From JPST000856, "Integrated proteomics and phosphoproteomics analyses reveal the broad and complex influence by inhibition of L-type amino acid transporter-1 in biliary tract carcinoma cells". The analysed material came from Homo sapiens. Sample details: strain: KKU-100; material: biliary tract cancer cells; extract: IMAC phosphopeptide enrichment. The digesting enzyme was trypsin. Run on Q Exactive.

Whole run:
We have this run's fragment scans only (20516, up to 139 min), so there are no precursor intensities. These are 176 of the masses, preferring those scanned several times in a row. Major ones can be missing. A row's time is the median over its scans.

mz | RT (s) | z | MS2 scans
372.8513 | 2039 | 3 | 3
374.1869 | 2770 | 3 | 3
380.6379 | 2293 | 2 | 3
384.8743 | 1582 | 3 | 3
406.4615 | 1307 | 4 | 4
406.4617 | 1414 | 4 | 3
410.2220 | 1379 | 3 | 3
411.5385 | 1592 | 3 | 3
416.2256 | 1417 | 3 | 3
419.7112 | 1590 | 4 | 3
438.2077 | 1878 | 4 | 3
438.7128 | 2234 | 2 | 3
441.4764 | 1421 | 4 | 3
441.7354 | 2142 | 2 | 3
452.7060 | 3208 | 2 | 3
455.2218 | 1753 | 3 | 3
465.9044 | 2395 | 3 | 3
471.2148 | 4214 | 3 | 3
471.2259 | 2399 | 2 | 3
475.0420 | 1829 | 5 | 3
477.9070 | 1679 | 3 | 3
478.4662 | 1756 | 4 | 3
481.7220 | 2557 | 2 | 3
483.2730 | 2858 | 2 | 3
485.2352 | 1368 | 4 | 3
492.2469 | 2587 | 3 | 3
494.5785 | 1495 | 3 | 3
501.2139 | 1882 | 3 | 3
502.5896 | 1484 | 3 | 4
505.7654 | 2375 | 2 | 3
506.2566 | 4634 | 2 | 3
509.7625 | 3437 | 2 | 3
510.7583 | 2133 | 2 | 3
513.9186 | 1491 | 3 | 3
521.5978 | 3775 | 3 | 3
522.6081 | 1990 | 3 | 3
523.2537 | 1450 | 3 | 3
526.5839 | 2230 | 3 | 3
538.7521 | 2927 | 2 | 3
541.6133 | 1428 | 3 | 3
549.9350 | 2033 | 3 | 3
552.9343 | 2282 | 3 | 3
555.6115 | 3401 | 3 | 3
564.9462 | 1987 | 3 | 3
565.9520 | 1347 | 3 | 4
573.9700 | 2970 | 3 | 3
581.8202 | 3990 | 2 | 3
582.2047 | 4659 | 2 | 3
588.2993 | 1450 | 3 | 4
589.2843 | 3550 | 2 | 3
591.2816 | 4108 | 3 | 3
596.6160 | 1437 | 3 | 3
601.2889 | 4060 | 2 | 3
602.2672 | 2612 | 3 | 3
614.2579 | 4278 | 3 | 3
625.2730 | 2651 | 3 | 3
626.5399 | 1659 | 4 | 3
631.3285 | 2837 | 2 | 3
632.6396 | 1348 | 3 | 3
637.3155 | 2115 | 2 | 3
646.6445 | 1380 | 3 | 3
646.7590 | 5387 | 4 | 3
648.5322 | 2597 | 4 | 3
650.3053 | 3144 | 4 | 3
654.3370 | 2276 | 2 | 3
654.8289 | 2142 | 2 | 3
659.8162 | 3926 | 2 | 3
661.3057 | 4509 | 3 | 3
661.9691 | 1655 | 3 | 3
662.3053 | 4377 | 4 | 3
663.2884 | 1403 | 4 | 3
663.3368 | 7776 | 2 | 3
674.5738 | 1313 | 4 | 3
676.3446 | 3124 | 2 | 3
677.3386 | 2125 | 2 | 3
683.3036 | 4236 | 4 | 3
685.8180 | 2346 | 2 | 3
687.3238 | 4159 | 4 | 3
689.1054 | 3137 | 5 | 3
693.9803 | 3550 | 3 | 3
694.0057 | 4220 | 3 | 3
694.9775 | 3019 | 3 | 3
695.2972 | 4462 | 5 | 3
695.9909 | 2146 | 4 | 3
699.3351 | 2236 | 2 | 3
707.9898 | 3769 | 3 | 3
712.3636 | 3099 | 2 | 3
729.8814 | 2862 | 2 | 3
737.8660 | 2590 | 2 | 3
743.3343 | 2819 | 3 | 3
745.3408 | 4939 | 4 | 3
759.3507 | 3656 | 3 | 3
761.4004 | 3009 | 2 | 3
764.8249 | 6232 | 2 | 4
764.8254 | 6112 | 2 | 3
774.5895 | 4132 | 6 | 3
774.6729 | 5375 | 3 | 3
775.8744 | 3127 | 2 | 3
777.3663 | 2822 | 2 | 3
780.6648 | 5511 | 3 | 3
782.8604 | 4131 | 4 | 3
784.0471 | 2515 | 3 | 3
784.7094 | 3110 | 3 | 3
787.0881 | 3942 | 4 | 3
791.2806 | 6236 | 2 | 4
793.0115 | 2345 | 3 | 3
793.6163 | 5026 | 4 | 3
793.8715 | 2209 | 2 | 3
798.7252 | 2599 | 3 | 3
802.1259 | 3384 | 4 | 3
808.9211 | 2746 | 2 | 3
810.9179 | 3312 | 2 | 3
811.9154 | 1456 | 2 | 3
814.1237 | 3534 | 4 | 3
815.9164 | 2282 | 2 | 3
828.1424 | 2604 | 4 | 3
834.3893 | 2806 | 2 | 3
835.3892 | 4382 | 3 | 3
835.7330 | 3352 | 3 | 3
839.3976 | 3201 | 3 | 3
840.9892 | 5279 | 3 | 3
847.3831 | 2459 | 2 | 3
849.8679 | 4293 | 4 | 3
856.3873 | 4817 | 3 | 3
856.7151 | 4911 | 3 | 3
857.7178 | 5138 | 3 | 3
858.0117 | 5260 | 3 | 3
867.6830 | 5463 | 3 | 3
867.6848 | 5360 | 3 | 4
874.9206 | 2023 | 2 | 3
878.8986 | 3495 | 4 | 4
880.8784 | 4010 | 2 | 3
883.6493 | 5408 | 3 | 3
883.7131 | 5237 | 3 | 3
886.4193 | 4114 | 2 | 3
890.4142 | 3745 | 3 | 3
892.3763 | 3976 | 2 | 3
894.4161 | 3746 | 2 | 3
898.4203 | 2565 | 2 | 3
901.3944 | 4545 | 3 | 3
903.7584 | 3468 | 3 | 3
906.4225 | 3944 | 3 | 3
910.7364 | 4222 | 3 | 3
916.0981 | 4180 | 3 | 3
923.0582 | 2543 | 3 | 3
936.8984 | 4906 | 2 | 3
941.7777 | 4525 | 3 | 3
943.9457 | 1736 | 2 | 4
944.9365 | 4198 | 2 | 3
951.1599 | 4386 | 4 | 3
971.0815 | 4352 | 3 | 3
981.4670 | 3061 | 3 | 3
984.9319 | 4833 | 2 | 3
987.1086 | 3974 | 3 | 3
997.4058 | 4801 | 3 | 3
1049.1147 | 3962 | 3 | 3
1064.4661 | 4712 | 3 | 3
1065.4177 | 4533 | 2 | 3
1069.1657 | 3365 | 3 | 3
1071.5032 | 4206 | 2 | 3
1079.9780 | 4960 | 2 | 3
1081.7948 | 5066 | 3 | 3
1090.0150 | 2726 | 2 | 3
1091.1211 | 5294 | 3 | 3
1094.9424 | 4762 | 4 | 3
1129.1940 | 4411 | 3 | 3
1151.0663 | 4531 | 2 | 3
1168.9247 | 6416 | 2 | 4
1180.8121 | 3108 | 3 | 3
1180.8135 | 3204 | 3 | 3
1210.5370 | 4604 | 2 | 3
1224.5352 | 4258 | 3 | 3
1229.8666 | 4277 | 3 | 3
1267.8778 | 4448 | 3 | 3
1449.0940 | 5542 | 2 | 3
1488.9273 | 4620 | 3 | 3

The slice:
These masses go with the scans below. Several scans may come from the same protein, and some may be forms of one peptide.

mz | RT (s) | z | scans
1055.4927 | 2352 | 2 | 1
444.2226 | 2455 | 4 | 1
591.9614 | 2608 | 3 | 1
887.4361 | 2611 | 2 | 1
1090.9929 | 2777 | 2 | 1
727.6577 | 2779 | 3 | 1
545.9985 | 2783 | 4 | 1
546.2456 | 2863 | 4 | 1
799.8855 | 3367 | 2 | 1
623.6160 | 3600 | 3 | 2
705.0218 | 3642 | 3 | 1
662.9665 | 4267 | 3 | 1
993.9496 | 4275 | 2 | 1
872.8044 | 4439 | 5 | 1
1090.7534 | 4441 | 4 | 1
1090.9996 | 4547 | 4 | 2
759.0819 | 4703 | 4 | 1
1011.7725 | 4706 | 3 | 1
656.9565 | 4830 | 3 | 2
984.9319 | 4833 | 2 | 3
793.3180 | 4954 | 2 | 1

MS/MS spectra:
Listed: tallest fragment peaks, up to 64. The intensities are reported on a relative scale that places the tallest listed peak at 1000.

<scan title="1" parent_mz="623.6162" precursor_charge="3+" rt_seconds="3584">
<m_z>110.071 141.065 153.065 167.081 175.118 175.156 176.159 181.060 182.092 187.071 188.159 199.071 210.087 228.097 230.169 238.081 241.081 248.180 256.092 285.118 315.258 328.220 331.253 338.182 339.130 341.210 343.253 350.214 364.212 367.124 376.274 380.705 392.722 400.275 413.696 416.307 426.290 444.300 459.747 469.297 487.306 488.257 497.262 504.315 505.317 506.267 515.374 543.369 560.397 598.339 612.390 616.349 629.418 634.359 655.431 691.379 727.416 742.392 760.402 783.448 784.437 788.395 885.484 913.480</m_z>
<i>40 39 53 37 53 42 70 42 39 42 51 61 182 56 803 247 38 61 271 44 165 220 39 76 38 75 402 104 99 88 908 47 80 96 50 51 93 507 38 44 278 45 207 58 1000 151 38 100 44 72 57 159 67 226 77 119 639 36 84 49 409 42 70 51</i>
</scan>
Identified fragments: {"y2": 505.317, "y1": 376.274, "intact tag": 230.169, "b5-H3PO4": 727.416, "b2": 444.300, "b6-H3PO4": 784.437, "b1": 343.253, "y2-H2O": 487.306, "y3": 634.359, "a1": 315.258, "y3-H2O": 616.349, "y4": 691.379, "b3": 543.369, "b2-H2O": 426.290, "y5-H3PO4": 760.402, "b4-H3PO4": 612.390, "a2": 416.307, "b7-H3PO4": 913.480, "y5-H3PO4²⁺": 380.705, "int GE": 187.071, "a3": 515.374}
First choice: [TMT6plex]-LTVS[Phospho]DGES[Phospho]GEEK[TMT6plex]
Assignment confidence: confident
From: Transcriptional regulator ATRX (ATRX, P46100)

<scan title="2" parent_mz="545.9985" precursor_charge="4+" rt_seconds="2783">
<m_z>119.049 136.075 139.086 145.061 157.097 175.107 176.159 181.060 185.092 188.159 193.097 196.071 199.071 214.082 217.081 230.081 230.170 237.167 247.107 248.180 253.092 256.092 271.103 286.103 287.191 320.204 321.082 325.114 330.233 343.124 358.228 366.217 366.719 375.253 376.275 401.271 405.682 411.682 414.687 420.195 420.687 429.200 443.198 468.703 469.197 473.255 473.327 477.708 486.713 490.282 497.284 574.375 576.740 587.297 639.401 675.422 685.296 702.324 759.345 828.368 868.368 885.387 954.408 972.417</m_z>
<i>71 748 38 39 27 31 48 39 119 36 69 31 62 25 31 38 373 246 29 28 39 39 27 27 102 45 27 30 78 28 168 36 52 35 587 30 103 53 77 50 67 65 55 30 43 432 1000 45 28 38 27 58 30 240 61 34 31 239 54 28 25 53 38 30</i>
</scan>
Identified fragments: {"y2": 473.327, "Y immonium": 136.075, "y1": 376.275, "b3": 473.255, "intact tag": 230.170, "y2²⁺": 237.167, "b4": 587.297, "b5": 702.324, "b2": 358.228, "b1": 287.191, "a2": 330.233, "int SE-H2O": 199.071, "y3": 574.375, "b6": 759.345, "b8-H3PO4": 885.387, "int GS": 145.061, "y4": 675.422, "b5-NH3": 685.296, "int SE": 217.081, "b9-H3PO4": 972.417, "b7-H3PO4": 828.368}
First choice: [TMT6plex]-GADNDGS[Phospho]GSESGYTTPK[TMT6plex]
Assignment confidence: confident
From: FMR1-interacting protein NUFIP2 (NUFIP2, Q7Z417)

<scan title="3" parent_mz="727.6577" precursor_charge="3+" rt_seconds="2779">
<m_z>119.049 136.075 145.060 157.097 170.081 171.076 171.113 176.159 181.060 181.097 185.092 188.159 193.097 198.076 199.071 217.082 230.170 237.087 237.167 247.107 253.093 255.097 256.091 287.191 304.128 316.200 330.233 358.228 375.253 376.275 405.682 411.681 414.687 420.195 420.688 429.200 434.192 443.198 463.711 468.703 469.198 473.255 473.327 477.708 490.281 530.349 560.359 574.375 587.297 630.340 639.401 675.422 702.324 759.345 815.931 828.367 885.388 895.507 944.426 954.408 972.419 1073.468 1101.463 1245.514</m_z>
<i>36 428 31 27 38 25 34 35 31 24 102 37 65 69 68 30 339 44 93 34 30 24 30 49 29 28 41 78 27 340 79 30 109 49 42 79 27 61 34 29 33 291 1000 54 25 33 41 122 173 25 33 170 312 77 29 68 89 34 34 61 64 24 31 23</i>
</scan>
Same neutral mass as scan 2, in a different charge state and at about the same time. Recurring here: that scan's b4, b5, b6, y1, y2, y2²⁺, y3 and y4.
Identified fragments: {"y2": 473.327, "Y immonium": 136.075, "y1": 376.275, "intact tag": 230.170, "b5": 702.324, "b3": 473.255, "b4": 587.297, "y4": 675.422, "y3": 574.375, "y2²⁺": 237.167, "b8-H3PO4": 885.388, "b2": 358.228, "b6": 759.345, "int SE-H2O": 199.071, "b7-H3PO4": 828.367, "b9-H3PO4": 972.419, "b1": 287.191, "a2": 330.233, "y6": 895.507, "b10-H3PO4": 1101.463, "int GS": 145.060, "int SE": 217.082, "b12-H3PO4": 1245.514}
First choice: [TMT6plex]-GADNDGS[Phospho]GSESGYTTPK[TMT6plex]
Assignment confidence: probable
From: FMR1-interacting protein NUFIP2 (NUFIP2, Q7Z417)

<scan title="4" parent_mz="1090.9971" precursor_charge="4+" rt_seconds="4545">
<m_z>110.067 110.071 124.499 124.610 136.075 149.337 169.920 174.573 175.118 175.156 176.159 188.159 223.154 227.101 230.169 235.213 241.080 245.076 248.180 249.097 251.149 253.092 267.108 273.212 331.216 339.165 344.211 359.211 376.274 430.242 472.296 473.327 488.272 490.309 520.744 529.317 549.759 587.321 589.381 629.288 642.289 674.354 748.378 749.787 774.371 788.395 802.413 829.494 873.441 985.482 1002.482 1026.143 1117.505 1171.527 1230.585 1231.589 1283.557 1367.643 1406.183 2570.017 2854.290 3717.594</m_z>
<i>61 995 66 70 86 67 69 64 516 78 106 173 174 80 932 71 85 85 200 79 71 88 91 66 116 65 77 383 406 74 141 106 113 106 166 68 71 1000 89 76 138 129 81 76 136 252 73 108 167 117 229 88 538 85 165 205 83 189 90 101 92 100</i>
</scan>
Identified fragments: {"b3": 587.321, "H immonium": 110.071, "intact tag": 230.169, "y9": 1117.505, "y1": 175.118, "b1": 359.211, "y8": 1002.482, "y10 13C": 1231.589, "y11": 1367.643, "int HI-CO": 223.154, "y7": 873.441, "y10": 1230.585, "b2": 472.296, "y6": 774.371, "a1": 331.216, "int EH": 267.108, "int HD": 253.092, "int DE": 245.076, "int EH-H2O": 249.097, "y5-NH3": 629.288, "int HI": 251.149}
First choice: [TMT6plex]-ELN[Deamidated]S[Phospho]NHDGADETSEK[TMT6plex]EQQEAIEHIDEVQNEIDR
Assignment confidence: probable
From: Isoform 2 of Protein SET (SET, Q01105-2)

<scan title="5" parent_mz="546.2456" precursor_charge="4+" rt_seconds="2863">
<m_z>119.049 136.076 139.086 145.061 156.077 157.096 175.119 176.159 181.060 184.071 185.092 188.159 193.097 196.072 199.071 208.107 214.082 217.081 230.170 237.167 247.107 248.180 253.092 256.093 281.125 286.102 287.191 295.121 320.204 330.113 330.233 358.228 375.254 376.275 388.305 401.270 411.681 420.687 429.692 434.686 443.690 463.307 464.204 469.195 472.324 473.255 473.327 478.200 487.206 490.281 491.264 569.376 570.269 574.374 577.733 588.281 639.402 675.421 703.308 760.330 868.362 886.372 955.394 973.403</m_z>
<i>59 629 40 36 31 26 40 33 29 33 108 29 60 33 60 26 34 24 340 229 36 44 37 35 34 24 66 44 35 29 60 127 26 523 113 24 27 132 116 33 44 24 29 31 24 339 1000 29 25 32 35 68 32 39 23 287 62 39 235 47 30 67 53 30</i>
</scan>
Relative to scan 2, the neutral mass is about 0.99 Da heavier. Shared peaks include that scan's b1, b2, b3, y1, y2, y2²⁺, y3 and y4. Moved by the same mass: scan 2's b4 to 588.281, b5 to 703.308, b6 to 760.330.
Identified fragments: {"y2": 473.327, "Y immonium": 136.076, "y1": 376.275, "intact tag": 230.170, "b3": 473.255, "b4": 588.281, "b5": 703.308, "y2²⁺": 237.167, "b2": 358.228, "b8-H3PO4": 886.372, "b1": 287.191, "int SE-H2O": 199.071, "a2": 330.233, "b6": 760.330, "y3": 574.374, "y4": 675.421, "int GS": 145.061, "b4-H2O": 570.269, "b9-H3PO4": 973.403, "int SE": 217.081}
First choice: [TMT6plex]-GADN[Deamidated]DGS[Phospho]GSESGYTTPK[TMT6plex]
Assignment confidence: likely
From: FMR1-interacting protein NUFIP2 (NUFIP2, Q7Z417), if the peptide is right

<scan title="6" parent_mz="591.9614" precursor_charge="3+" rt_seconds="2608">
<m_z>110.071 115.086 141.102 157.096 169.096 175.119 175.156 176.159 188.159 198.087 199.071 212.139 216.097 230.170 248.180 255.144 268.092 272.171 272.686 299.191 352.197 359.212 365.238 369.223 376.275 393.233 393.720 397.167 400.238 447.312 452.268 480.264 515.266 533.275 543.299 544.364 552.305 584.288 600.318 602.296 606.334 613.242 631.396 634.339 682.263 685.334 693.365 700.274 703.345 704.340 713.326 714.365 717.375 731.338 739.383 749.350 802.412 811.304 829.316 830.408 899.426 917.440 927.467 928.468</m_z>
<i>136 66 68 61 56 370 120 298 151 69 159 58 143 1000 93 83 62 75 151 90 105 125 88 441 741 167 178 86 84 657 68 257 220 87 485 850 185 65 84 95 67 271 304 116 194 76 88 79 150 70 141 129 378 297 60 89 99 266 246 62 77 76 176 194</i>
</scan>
Identified fragments: {"intact tag": 230.170, "y3": 544.364, "y1": 376.275, "y2": 447.312, "y4": 631.396, "b5-H3PO4": 731.338, "b3": 613.242, "b5-H2O": 811.304, "b5": 829.316, "b3-H3PO4": 515.266, "b4-H2O": 682.263, "y3²⁺": 272.686, "b4-H3PO4": 602.296, "b1": 397.167, "b2-H3PO4": 400.238, "b4": 700.274, "b7-H3PO4": 917.440, "b6-H3PO4": 830.408}
First choice: [TMT6plex]-S[Phospho]TDSEVSQSPAK[TMT6plex]
Assignment confidence: probable
Other possibilities: [TMT6plex]-ST[Phospho]DSEVSQSPAK[TMT6plex] (unlikely)
From: CCR4-NOT transcription complex subunit 3 (CNOT3, O75175)

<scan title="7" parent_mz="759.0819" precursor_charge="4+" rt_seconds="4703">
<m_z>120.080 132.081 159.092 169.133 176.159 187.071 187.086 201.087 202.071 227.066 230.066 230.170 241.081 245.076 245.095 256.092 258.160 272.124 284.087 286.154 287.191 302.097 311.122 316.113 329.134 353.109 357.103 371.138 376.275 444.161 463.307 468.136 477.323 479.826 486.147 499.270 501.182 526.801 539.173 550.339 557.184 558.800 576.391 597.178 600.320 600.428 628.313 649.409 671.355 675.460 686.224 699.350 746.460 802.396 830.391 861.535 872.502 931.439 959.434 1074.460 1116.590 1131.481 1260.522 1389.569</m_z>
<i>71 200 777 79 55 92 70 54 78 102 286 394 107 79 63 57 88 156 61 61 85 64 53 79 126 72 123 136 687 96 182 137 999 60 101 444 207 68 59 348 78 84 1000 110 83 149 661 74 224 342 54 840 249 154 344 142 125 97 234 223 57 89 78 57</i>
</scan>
Identified fragments: {"y3": 576.391, "y2": 477.323, "b5": 699.350, "W immonium": 159.092, "y1": 376.275, "b4": 628.313, "b3": 499.270, "intact tag": 230.170, "b6": 830.391, "y4": 675.460, "b7": 959.434, "a5": 671.355, "b8": 1074.460, "a6": 802.396, "y5": 861.535, "int DE-H2O": 227.066, "y15-H3PO4²⁺": 931.439, "int GE": 187.071, "b9": 1131.481, "int WV-CO": 258.160, "b1": 287.191, "a4": 600.320, "int DE": 245.076, "int DEA": 316.113, "b10": 1260.522, "int EDG": 302.097, "int WV": 286.154, "int EDG-H2O": 284.087, "b11": 1389.569, "int EA": 201.087}
First choice: [TMT6plex]-GPDEAMEDGEEGS[Phospho]DDEAEWVVTK[TMT6plex]
Assignment confidence: confident
From: EH domain-containing protein 2 (EHD2, Q9NZN4)

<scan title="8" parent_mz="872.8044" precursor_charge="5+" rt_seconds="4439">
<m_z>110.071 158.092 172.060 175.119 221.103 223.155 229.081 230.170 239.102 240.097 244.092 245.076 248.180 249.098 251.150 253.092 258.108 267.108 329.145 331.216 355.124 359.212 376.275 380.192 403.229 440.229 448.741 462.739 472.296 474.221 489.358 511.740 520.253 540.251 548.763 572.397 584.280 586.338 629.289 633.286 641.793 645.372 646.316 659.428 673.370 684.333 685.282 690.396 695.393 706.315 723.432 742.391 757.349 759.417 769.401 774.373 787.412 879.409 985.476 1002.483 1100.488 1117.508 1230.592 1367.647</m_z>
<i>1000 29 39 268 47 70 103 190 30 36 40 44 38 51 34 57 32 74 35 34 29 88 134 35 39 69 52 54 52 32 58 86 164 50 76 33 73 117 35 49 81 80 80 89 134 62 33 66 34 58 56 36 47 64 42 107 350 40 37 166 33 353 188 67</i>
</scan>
Against scan 4, this peptide measures about 0.97 Da lighter. Recurring here: scan 4's b1, b2, y1, y6, y8, y9, y10 and y11. Shifted by that mass: scan 4's b3 to 586.338.
Identified fragments: {"H immonium": 110.071, "y9": 1117.508, "b5": 787.412, "y1": 175.119, "intact tag": 230.170, "y10": 1230.592, "y8": 1002.483, "b7²⁺": 520.253, "b4": 673.370, "b3": 586.338, "y6": 774.373, "b1": 359.212, "b7-NH3²⁺": 511.740, "b10²⁺": 641.793, "y5": 646.316, "a4": 645.372, "b8²⁺": 548.763, "int EH": 267.108, "b9²⁺": 584.280, "int HI-CO": 223.155, "y11": 1367.647, "a5": 759.417, "y11²⁺": 684.333, "b11²⁺": 706.315, "int HD": 253.092, "b6²⁺": 462.739, "b2": 472.296, "int EH-H2O": 249.098, "b8-NH3²⁺": 540.251, "b10-NH3²⁺": 633.286, "y6-NH3": 757.349, "int DE": 245.076, "b5-H2O": 769.401, "int NE": 244.092, "y3": 403.229, "int EQ-H2O": 240.097, "int IEH": 380.192, "int QEA": 329.145, "y5-NH3": 629.289, "int HI": 251.150, "a1": 331.216, "y9-NH3": 1100.488, "int EQ": 258.108, "y1-NH3": 158.092}
First choice: [TMT6plex]-ELNSNHDGADETS[Phospho]EK[TMT6plex]EQQEAIEHIDEVQNEIDR
Assignment confidence: possible
Other possibilities: [TMT6plex]-ELNSNHDGADET[Phospho]SEK[TMT6plex]EQQEAIEHIDEVQNEIDR (unlikely)
From: Isoform 2 of Protein SET (SET, Q01105-2)

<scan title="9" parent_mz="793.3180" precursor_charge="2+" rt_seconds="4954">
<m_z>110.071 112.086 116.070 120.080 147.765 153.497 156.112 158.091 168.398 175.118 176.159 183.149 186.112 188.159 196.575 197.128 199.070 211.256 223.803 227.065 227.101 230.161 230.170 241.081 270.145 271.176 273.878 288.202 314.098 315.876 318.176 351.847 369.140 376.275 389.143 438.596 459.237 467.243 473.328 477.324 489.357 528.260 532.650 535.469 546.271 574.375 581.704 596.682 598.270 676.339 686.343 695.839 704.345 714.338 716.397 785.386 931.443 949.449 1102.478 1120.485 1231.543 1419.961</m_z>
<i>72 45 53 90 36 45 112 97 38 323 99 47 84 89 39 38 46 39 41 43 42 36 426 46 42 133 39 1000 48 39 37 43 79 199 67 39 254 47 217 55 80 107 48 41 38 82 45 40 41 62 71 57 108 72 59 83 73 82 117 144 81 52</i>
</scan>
Identified fragments: {"y2": 288.202, "intact tag": 230.170, "y1": 175.118, "b2": 459.237, "y2-NH3": 271.176, "b3-H3PO4": 528.260, "y1-NH3": 158.091, "F immonium": 120.080, "b4-H3PO4": 714.338, "y6-H3PO4": 676.339, "R-NH3 immonium": 112.086}
First choice: [TMT6plex]-NDS[Phospho]WGS[Phospho]FDLR
Assignment confidence: confident
From: FMR1-interacting protein NUFIP2 (NUFIP2, Q7Z417)

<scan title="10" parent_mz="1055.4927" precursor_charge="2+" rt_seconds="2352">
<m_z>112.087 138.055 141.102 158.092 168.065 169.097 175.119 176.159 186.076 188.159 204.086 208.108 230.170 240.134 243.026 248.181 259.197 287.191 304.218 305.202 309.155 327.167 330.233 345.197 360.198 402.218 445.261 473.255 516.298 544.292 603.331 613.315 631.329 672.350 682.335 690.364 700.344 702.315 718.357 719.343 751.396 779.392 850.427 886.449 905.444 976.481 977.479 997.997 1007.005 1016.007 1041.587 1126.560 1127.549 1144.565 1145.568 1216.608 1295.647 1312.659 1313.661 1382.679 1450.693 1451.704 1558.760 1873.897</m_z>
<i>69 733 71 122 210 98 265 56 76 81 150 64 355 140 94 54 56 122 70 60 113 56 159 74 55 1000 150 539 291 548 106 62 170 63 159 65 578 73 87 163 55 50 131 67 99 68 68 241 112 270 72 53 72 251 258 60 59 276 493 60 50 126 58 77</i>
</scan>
Identified fragments: {"b2": 402.218, "b6-H3PO4": 700.344, "b4": 544.292, "b3": 473.255, "intact tag": 230.170, "a4": 516.298, "y15": 1312.659, "y1": 175.119, "y13 13C": 1145.568, "y13": 1144.565, "b5": 631.329, "y8": 719.343, "a3": 445.261, "int APA": 240.134, "b1": 287.191, "y1-NH3": 158.092, "a5": 603.331, "y10": 905.444, "int PA": 169.097, "y8-NH3": 702.315, "y13-NH3": 1127.549, "int PA-CO": 141.102, "R-NH3 immonium": 112.087, "y11 13C": 977.479, "y11": 976.481, "b5-H2O": 613.315, "int PAAS": 327.167, "a1": 259.197, "y4": 360.198, "y13-H2O": 1126.560}
First choice: [TMT6plex]-GDAASS[Phospho]PAPAASVGSSQGGAR
Assignment confidence: confident
From: Chromosome transmission fidelity protein 18 homolog (CHTF18, Q8WVB6)

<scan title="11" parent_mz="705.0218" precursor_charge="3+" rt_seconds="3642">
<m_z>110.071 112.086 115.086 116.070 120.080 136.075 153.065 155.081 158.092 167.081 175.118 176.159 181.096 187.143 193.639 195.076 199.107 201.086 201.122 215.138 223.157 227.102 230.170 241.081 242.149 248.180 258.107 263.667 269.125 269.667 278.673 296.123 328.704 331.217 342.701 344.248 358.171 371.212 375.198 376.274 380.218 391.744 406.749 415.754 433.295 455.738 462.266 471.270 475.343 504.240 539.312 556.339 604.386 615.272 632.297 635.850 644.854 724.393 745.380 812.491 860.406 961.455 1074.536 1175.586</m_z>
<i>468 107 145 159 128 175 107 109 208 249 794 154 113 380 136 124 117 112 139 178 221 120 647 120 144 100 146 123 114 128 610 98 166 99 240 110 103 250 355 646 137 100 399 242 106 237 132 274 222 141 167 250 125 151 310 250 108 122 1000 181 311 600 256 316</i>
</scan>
Identified fragments: {"y6": 745.380, "y1": 175.118, "intact tag": 230.170, "b3-H3PO4²⁺": 278.673, "y8": 961.455, "int TL-CO": 187.143, "y3": 375.198, "y10": 1175.586, "y7": 860.406, "y5": 632.297, "b7-H3PO4²⁺": 471.270, "y9": 1074.536, "b10-H3PO4²⁺": 635.850, "b3-H3PO4": 556.339, "b5-H3PO4²⁺": 371.212, "b4-H3PO4²⁺": 342.701, "y1-NH3": 158.092, "int TL": 215.138, "y5-NH3": 615.272, "int QE": 258.107, "int LQ": 242.149, "y4": 504.240, "int VT": 201.122, "b1²⁺": 193.639, "int EA": 201.086, "R-NH3 immonium": 112.086, "y3-NH3": 358.171}
First choice: [TMT6plex]-RST[Phospho]QGVTLTDLQEAER
Assignment confidence: likely
Other possibilities: [TMT6plex]-RS[Phospho]TQGVTLTDLQEAER (unlikely)
From: Protein phosphatase 1 regulatory subunit 12B (PPP1R12B, O60237)

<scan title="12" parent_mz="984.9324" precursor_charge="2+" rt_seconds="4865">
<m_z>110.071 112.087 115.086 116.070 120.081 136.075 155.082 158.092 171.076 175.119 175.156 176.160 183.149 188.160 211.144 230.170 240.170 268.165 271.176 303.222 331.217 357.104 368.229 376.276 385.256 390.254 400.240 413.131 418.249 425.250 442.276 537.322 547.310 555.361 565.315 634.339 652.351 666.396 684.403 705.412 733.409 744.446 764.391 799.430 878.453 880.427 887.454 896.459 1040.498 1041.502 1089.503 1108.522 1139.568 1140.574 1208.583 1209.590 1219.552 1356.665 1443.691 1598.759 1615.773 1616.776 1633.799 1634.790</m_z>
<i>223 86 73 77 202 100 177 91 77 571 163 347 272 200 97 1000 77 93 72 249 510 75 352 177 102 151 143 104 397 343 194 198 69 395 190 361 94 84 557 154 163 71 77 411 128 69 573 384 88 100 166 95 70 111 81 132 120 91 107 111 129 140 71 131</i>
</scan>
Identified fragments: {"intact tag": 230.170, "y1": 175.119, "y6": 684.403, "b1": 331.217, "y7": 799.430, "b2": 418.249, "y5": 555.361, "b4-H3PO4": 634.339, "y3-NH3": 368.229, "y4-NH3": 425.250, "int PI-CO": 183.149, "a1": 303.222, "F immonium": 120.081, "a3": 537.322, "y4": 442.276, "b3": 565.315, "int GP": 155.082, "b5-H3PO4": 733.409, "a2": 390.254, "b2-H2O": 400.240, "y3": 385.256, "y10-H3PO4 13C": 1041.502, "int PI": 211.144, "int LGP": 268.165, "y1-NH3": 158.092, "y10-H3PO4": 1040.498, "R-NH3 immonium": 112.087, "y6-H2O": 666.396, "y2-NH3": 271.176, "y11-H3PO4": 1139.568, "b3-H2O": 547.310}
First choice: [TMT6plex]-TSFS[Phospho]VGS[Phospho]DDELGPIR
Assignment confidence: confident
From: Rho GTPase-activating protein 35 (ARHGAP35, Q9NRY4)

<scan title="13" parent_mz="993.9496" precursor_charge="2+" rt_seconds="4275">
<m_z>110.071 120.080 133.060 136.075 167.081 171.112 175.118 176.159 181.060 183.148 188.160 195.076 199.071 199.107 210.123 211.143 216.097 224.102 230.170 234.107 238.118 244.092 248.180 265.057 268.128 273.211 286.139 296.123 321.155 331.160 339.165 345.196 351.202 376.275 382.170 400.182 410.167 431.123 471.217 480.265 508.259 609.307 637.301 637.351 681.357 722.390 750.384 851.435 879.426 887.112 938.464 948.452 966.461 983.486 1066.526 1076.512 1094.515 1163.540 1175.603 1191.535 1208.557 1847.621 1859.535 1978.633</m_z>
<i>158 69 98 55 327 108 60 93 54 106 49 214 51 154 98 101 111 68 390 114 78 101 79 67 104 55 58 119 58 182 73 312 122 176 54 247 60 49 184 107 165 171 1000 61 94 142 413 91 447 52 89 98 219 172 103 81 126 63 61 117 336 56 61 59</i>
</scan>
Identified fragments: {"b3": 637.301, "b5": 879.426, "b4": 750.384, "intact tag": 230.170, "b8": 1208.557, "b1": 345.196, "y4-H3PO4": 400.182, "b6": 966.461, "y5-H3PO4": 471.217, "y3": 331.160, "a3": 609.307, "b2": 508.259, "int PT": 199.107, "a4": 722.390, "b7": 1094.515, "b8-NH3": 1191.535, "y2": 234.107, "y2-H2O": 216.097, "int PT-CO": 171.112, "a2": 480.265, "int PL-CO": 183.148, "a7": 1066.526, "int PL": 211.143, "b6-H2O": 948.452, "y1": 133.060, "y7-H3PO4": 681.357, "a5": 851.435, "a6": 938.464, "b7-H2O": 1076.512, "int S[Phospho]P": 265.057, "Y immonium": 136.075}
First choice: [TMT6plex]-DYEIESQNPLAS[Phospho]PTN
Assignment confidence: confident
From: FMR1-interacting protein NUFIP2 (NUFIP2, Q7Z417)

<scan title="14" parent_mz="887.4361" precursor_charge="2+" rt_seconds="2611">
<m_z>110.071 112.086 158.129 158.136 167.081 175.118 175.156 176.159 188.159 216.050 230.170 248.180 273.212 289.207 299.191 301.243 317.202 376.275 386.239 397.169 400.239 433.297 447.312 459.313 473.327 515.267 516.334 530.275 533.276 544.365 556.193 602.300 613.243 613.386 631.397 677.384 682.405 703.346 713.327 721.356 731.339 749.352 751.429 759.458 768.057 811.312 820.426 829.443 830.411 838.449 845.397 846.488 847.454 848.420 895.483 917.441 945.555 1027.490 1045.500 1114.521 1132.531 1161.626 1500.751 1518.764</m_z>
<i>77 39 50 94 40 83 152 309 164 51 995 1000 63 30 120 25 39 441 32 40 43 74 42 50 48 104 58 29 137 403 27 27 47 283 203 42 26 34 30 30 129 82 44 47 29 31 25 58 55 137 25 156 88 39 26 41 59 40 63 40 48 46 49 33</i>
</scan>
The same neutral mass as scan 6, in a different charge state and at about the same time. Shared peaks include scan 6's b1, b3, y1, y2, y3 and y4.
Identified fragments: {"intact tag": 230.170, "y1": 376.275, "y3": 544.365, "y4-H2O": 613.386, "y4": 631.397, "y6": 846.488, "prec-H3PO4²⁺": 838.449, "b5-H3PO4": 731.339, "b3-H3PO4": 515.267, "b8-H3PO4": 1045.500, "y7": 945.555, "b6-H3PO4": 830.411, "b9-H3PO4": 1132.531, "b3": 613.243, "y5": 759.458, "y9": 1161.626, "b2-H3PO4": 400.239, "y2": 447.312, "b7-H3PO4": 917.441, "b1": 397.169, "b5-H2O": 811.312, "b4-H3PO4": 602.300}
First choice: [TMT6plex]-S[Phospho]TDSEVSQSPAK[TMT6plex]
Assignment confidence: likely
Other possibilities: [TMT6plex]-ST[Phospho]DSEVSQSPAK[TMT6plex] (unlikely)
From: CCR4-NOT transcription complex subunit 3 (CNOT3, O75175)

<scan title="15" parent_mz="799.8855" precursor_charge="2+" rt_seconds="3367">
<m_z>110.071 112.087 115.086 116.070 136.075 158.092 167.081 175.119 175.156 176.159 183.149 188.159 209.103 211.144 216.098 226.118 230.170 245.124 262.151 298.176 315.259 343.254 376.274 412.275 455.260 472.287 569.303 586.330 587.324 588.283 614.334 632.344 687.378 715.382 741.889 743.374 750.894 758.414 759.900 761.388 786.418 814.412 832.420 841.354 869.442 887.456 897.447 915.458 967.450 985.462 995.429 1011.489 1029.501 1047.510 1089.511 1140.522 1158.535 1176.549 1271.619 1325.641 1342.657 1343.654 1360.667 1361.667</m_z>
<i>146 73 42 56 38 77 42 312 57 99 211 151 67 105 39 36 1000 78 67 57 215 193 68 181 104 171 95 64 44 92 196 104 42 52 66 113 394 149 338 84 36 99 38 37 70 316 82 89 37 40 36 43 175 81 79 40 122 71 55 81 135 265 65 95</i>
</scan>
Identified fragments: {"intact tag": 230.170, "prec-H3PO4²⁺": 750.894, "y8": 887.456, "y1": 175.119, "a1": 315.259, "int PI-CO": 183.149, "b4-H3PO4": 614.334, "b1": 343.254, "b2-H3PO4": 412.275, "b8-H3PO4": 1029.501, "y4": 472.287, "y7": 758.414, "y11-H3PO4": 1158.535, "b5-H3PO4": 743.374, "int PI": 211.144, "y4-NH3": 455.260, "b6-H3PO4": 814.412, "y5-NH3": 569.303, "b7-H3PO4": 915.458, "y10": 1089.511, "y2-NH3": 245.124, "y1-NH3": 158.092, "R-NH3 immonium": 112.087, "y8-H2O": 869.442, "y2": 262.151, "y5": 586.330, "int PIS": 298.176, "y6": 687.378, "y9-NH3": 985.462, "int TN": 216.098, "b5": 841.354, "b7-H2O": 995.429}
First choice: [TMT6plex]-LS[Phospho]SDEATNPISR
Assignment confidence: confident
From: FMR1-interacting protein NUFIP2 (NUFIP2, Q7Z417)

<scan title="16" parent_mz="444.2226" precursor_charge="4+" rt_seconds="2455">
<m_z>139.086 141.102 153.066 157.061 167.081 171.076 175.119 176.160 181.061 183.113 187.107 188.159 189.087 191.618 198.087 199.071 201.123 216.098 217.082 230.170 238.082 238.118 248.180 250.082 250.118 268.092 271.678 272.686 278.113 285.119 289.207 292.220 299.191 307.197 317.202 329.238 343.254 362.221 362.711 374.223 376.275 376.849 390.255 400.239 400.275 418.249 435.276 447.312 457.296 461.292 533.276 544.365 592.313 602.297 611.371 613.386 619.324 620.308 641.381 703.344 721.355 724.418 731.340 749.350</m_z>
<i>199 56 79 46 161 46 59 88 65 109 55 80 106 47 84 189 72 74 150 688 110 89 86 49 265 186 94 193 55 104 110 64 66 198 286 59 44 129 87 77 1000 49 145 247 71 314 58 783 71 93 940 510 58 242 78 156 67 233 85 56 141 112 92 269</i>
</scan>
Same neutral mass as scan 6, at another charge, but 3 min earlier. A modification may sit on another residue here, which would move the fragments between the two sites. Recurring here: that scan's y1, y2, y3 and y3²⁺.
Identified fragments: {"y1": 376.275, "b3": 533.276, "y2": 447.312, "intact tag": 230.170, "y3": 544.365, "b2": 418.249, "b1": 317.202, "b5": 749.350, "b2-H2O": 400.239, "b4-H2O": 602.297, "b4": 620.308, "y4-H3PO4²⁺": 307.197, "y3²⁺": 272.686, "int TD-H2O": 199.071, "y4-H3PO4": 613.386, "int TD": 217.082, "a2": 390.255, "a5": 721.355, "a1": 289.207, "int TD-CO": 189.087, "b5-H2O": 731.340, "int SQ-H2O": 198.087, "int SQ": 216.098, "a4": 592.313, "int VS": 187.107}
First choice: [TMT6plex]-STDSEVSQS[Phospho]PAK[TMT6plex]
Assignment confidence: probable
From: CCR4-NOT transcription complex subunit 3 (CNOT3, O75175)

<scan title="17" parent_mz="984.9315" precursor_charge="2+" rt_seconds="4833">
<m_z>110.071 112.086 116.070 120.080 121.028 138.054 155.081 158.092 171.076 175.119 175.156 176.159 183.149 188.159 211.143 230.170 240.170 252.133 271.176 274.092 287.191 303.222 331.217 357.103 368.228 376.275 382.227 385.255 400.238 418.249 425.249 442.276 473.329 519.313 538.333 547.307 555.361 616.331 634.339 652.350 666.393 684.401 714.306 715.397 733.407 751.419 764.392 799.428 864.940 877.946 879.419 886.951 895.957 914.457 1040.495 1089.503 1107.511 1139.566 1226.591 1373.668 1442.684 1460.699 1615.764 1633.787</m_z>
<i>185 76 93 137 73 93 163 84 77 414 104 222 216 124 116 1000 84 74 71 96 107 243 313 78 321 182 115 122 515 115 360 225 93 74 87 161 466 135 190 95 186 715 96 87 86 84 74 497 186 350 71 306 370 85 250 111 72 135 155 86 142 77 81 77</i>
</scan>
The same precursor as scan 12. A modification may sit on another residue here, which would move the fragments between the two sites. The peaks in common include that scan's b1, y1, y3, y4, y5, y6 and y7.
Identified fragments: {"intact tag": 230.170, "y6": 684.401, "b2-H3PO4": 400.238, "y7": 799.428, "y5": 555.361, "y1": 175.119, "y4-NH3": 425.249, "y3-NH3": 368.228, "b1": 331.217, "y10-H3PO4": 1040.495, "a1": 303.222, "y4": 442.276, "int PI-CO": 183.149, "b4-H3PO4": 634.339, "y6-H2O": 666.393, "int GP": 155.081, "b3-H3PO4": 547.307, "y12-H3PO4": 1226.591, "F immonium": 120.080, "y11-H3PO4": 1139.566, "y3": 385.255, "int PI": 211.143, "b4-H2O": 714.306, "y5-NH3": 538.333, "y13-H3PO4": 1373.668, "b5-H3PO4": 733.407, "y8": 914.457, "y1-NH3": 158.092, "R-NH3 immonium": 112.086, "y2-NH3": 271.176}
First choice: [TMT6plex]-TS[Phospho]FSVGS[Phospho]DDELGPIR
Assignment confidence: probable
Other possibilities: [TMT6plex]-T[Phospho]SFSVGS[Phospho]DDELGPIR (unlikely)
From: Rho GTPase-activating protein 35 (ARHGAP35, Q9NRY4)

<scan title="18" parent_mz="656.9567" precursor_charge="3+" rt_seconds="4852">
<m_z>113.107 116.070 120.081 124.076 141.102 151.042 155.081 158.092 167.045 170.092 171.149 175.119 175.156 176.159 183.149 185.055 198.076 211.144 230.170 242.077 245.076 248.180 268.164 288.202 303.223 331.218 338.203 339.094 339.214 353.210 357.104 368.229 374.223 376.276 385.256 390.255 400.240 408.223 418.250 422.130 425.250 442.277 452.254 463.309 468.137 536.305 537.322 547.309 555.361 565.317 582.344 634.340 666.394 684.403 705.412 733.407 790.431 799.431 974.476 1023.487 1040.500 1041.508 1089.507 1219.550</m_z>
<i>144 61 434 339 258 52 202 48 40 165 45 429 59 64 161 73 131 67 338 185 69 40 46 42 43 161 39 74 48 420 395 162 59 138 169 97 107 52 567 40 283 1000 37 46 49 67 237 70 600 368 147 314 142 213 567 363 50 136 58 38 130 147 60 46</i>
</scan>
Same neutral mass as scan 17, at another charge and at about the same time. A modification may sit on another residue here, which would move the fragments between the two sites. The peaks in common include that scan's b1, y1, y3, y4, y5, y6 and y7.
Identified fragments: {"y4": 442.277, "y5": 555.361, "b2": 418.250, "F immonium": 120.081, "y1": 175.119, "b3": 565.317, "b5-H3PO4": 733.407, "intact tag": 230.170, "b4-H3PO4": 634.340, "y4-NH3": 425.250, "a3": 537.322, "y6": 684.403, "int GP": 155.081, "y3": 385.256, "y3-NH3": 368.229, "b1": 331.218, "int PI-CO": 183.149, "y10-H3PO4 13C": 1041.508, "y6-H2O": 666.394, "y7": 799.431, "y10-H3PO4": 1040.500, "b2-H2O": 400.240, "a2": 390.255, "b3-H2O": 547.309, "int DE": 245.076, "int PI": 211.144, "b6-H3PO4": 790.431, "y1-NH3": 158.092, "int LGP": 268.164, "a1": 303.223, "y2": 288.202}
First choice: [TMT6plex]-TSFS[Phospho]VGS[Phospho]DDELGPIR
Assignment confidence: confident
From: Rho GTPase-activating protein 35 (ARHGAP35, Q9NRY4)

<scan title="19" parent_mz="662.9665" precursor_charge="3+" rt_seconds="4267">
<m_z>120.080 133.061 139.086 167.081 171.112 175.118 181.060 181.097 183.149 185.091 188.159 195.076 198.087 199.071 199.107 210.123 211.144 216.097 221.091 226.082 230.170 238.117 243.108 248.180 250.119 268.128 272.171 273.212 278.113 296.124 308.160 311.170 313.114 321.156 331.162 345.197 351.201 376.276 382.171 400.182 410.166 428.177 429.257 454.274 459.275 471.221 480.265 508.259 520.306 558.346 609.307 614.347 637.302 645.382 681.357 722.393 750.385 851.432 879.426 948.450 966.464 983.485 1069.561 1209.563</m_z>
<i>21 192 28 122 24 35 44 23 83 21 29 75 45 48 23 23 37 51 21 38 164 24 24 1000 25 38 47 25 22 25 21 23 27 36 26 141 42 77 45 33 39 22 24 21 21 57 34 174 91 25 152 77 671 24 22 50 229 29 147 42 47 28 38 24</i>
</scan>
The same neutral mass as scan 13, at another charge and at about the same time. The peaks in common include scan 13's b1, b2, b3, b4, b5, b6, y1 and y3.
Identified fragments: {"b3": 637.302, "b4": 750.385, "y1": 133.061, "b2": 508.259, "intact tag": 230.170, "a3": 609.307, "b5": 879.426, "b1": 345.197, "int PL-CO": 183.149, "y5-H3PO4": 471.221, "y2-H2O": 216.097, "a4": 722.393, "b6": 966.464, "b6-H2O": 948.450, "int PL": 211.144, "a2": 480.265, "y4-H3PO4": 400.182, "a5": 851.432, "y3": 331.162, "int PT-CO": 171.112, "int QN": 243.108, "int PT-H2O": 181.097, "int PT": 199.107, "y7-H3PO4": 681.357}
First choice: [TMT6plex]-DYEIESQNPLAS[Phospho]PTN
Assignment confidence: probable
From: FMR1-interacting protein NUFIP2 (NUFIP2, Q7Z417)

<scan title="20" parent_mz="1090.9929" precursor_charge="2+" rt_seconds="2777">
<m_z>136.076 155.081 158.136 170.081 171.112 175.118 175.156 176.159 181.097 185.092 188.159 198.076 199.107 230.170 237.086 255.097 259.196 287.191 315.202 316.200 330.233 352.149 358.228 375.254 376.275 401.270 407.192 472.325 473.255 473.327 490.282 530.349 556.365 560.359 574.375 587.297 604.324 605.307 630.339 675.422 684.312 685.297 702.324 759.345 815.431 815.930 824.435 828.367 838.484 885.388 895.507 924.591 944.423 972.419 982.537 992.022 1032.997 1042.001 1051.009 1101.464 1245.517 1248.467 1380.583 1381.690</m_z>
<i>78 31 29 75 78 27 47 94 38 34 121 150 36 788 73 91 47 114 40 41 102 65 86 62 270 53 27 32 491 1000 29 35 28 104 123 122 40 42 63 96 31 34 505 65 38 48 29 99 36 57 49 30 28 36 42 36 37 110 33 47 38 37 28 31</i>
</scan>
The same neutral mass as scan 2, at another charge and at about the same time. Recurring here: that scan's b3, b4, b5, b6, y1, y2, y3 and y4.
Identified fragments: {"y2": 473.327, "intact tag": 230.170, "b5": 702.324, "b3": 473.255, "y1": 376.275, "y3": 574.375, "b4": 587.297, "b1": 287.191, "prec-H3PO4²⁺": 1042.001, "a2": 330.233, "b7-H3PO4": 828.367, "y4": 675.422, "b2": 358.228, "int TP-CO": 171.112, "Y immonium": 136.076, "b6": 759.345, "b8-H3PO4": 885.388, "y6": 895.507, "a1": 259.196, "b10-H3PO4": 1101.464, "y7": 982.537, "b12-H3PO4": 1245.517, "int TP-H2O": 181.097, "int TP": 199.107, "b9-H3PO4": 972.419, "y5": 838.484, "b5-NH3": 685.297, "b5-H2O": 684.312, "y3-H2O": 556.365}
First choice: [TMT6plex]-GADNDGS[Phospho]GSESGYTTPK[TMT6plex]
Assignment confidence: likely
Other possibilities: [TMT6plex]-GADNDGSGS[Phospho]ESGYTTPK[TMT6plex] (unlikely)
From: FMR1-interacting protein NUFIP2 (NUFIP2, Q7Z417)

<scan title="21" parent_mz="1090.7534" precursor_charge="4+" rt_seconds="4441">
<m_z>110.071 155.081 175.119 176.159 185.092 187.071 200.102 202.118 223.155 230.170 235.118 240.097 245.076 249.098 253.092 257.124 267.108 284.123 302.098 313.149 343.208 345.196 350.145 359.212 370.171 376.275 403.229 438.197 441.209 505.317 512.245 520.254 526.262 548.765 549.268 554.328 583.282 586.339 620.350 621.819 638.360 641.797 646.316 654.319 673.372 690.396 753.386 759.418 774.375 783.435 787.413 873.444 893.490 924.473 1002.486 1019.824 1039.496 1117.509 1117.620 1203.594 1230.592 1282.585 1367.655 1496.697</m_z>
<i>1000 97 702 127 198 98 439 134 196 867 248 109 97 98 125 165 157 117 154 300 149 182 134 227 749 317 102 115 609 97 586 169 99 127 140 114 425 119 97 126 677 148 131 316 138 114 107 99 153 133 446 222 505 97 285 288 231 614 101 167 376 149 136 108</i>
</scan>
Relative to scan 4, the neutral mass is about 0.97 Da lighter. Recurring here: that scan's b1, y1, y6, y7, y8, y9, y10 and y11. Shifted by that mass: scan 4's b3 to 586.339.
Identified fragments: {"H immonium": 110.071, "intact tag": 230.170, "y1": 175.119, "y9": 1117.509, "b5": 787.413, "y10": 1230.592, "y8": 1002.486, "b7": 1039.496, "b1": 359.212, "y7": 873.444, "b7²⁺": 520.254, "y6": 774.375, "b10": 1282.585, "b10²⁺": 641.797, "b8²⁺ 13C": 549.268, "b4": 673.372, "y11": 1367.655, "y3²⁺": 202.118, "y5": 646.316, "b8²⁺": 548.765, "b3": 586.339, "y12": 1496.697, "y3": 403.229, "a5": 759.418, "b6": 924.473}
First choice: [TMT6plex]-ELNSNHDGADETS[Phospho]EK[TMT6plex]EQQEAIEHIDEVQNEIDR
Assignment confidence: possible
Other possibilities: [TMT6plex]-ELNSNHDGADET[Phospho]SEK[TMT6plex]EQQEAIEHIDEVQNEIDR (possible)
From: Isoform 2 of Protein SET (SET, Q01105-2)

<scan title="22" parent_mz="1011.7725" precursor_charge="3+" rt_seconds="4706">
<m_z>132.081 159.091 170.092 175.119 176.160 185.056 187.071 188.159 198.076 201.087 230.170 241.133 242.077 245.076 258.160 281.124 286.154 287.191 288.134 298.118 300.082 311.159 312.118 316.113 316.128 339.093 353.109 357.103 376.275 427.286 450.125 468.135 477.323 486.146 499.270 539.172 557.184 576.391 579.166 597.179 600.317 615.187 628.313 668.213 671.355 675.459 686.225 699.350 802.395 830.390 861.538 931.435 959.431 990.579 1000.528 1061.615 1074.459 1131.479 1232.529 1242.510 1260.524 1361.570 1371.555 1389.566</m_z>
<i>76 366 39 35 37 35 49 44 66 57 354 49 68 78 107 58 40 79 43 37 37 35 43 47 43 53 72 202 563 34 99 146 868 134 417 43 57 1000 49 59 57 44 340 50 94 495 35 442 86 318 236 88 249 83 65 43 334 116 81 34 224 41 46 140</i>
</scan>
The same neutral mass as scan 7, in a different charge state and at about the same time. The peaks in common include that scan's b9, b10, b11, y1, y2, y3, y4 and y5.
Identified fragments: {"y3": 576.391, "y2": 477.323, "y1": 376.275, "y4": 675.459, "b5": 699.350, "b3": 499.270, "W immonium": 159.091, "intact tag": 230.170, "b4": 628.313, "b8": 1074.459, "b6": 830.390, "b7": 959.431, "y5": 861.538, "b10": 1260.524, "b11": 1389.566, "b9": 1131.479, "int WV-CO": 258.160, "a5": 671.355, "y15-H3PO4²⁺": 931.435, "a6": 802.395, "y6": 990.579, "a10": 1232.529, "b1": 287.191, "int DE": 245.076, "a4": 600.317, "int EA": 201.087, "int GE": 187.071, "int DEA": 316.113, "b11-H2O": 1371.555, "y7": 1061.615, "int EW": 316.128, "int EW-CO": 288.134, "a11": 1361.570, "int WV": 286.154, "int EW-H2O": 298.118, "b10-H2O": 1242.510}
First choice: [TMT6plex]-GPDEAMEDGEEGS[Phospho]DDEAEWVVTK[TMT6plex]
Assignment confidence: confident
From: EH domain-containing protein 2 (EHD2, Q9NZN4)

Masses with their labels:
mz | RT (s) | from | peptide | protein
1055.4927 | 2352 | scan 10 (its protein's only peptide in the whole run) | [TMT6plex]-GDAASS[Phospho]PAPAASVGSSQGGAR | CHTF18 (rests on one peptide)
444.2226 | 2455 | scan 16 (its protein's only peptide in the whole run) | [TMT6plex]-STDSEVSQS[Phospho]PAK[TMT6plex] | CNOT3 (rests on one peptide)
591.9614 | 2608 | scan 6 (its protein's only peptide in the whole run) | [TMT6plex]-S[Phospho]TDSEVSQSPAK[TMT6plex] (site uncertain) | CNOT3 (rests on one peptide)
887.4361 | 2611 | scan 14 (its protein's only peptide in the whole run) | [TMT6plex]-S[Phospho]TDSEVSQSPAK[TMT6plex] (site uncertain) | CNOT3 (rests on one peptide)
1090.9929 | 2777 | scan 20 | [TMT6plex]-GADNDGS[Phospho]GSESGYTTPK[TMT6plex] (site uncertain) | NUFIP2
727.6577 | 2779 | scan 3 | [TMT6plex]-GADNDGS[Phospho]GSESGYTTPK[TMT6plex] | NUFIP2
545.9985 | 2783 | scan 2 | [TMT6plex]-GADNDGS[Phospho]GSESGYTTPK[TMT6plex] | NUFIP2
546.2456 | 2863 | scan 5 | [TMT6plex]-GADN[Deamidated]DGS[Phospho]GSESGYTTPK[TMT6plex] (uncertain) | NUFIP2, if the peptide is right
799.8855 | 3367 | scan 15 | [TMT6plex]-LS[Phospho]SDEATNPISR | NUFIP2
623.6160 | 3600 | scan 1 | [TMT6plex]-LTVS[Phospho]DGES[Phospho]GEEK[TMT6plex] | ATRX
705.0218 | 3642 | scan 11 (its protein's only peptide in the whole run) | [TMT6plex]-RST[Phospho]QGVTLTDLQEAER (site uncertain) | PPP1R12B (rests on one peptide)
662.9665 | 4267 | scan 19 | [TMT6plex]-DYEIESQNPLAS[Phospho]PTN | NUFIP2
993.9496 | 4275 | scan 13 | [TMT6plex]-DYEIESQNPLAS[Phospho]PTN | NUFIP2
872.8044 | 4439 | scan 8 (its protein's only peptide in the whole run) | [TMT6plex]-ELNSNHDGADETS[Phospho]EK[TMT6plex]EQQEAIEHIDEVQNEIDR (site uncertain) | SET (rests on one peptide)
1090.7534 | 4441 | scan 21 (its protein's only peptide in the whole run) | [TMT6plex]-ELNSNHDGADETS[Phospho]EK[TMT6plex]EQQEAIEHIDEVQNEIDR (site uncertain) | SET (rests on one peptide)
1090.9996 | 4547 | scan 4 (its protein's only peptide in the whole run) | [TMT6plex]-ELN[Deamidated]S[Phospho]NHDGADETSEK[TMT6plex]EQQEAIEHIDEVQNEIDR | SET (rests on one peptide)
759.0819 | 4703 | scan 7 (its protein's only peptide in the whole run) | [TMT6plex]-GPDEAMEDGEEGS[Phospho]DDEAEWVVTK[TMT6plex] | EHD2 (rests on one peptide)
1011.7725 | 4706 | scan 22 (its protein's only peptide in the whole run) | [TMT6plex]-GPDEAMEDGEEGS[Phospho]DDEAEWVVTK[TMT6plex] | EHD2 (rests on one peptide)
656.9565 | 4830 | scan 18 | [TMT6plex]-TSFS[Phospho]VGS[Phospho]DDELGPIR | ARHGAP35
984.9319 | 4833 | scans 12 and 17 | [TMT6plex]-TSFS[Phospho]VGS[Phospho]DDELGPIR | ARHGAP35
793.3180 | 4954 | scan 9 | [TMT6plex]-NDS[Phospho]WGS[Phospho]FDLR | NUFIP2

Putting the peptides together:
- Scans 2, 3, 9, 13, 15, 19 and 20: 4 peptides of FMR1-interacting protein NUFIP2 (NUFIP2, Q7Z417). These scans cover residues 111-122, 206-222, 618-632 and 650-659 of its 695 residues. Scan 5 may belong here too.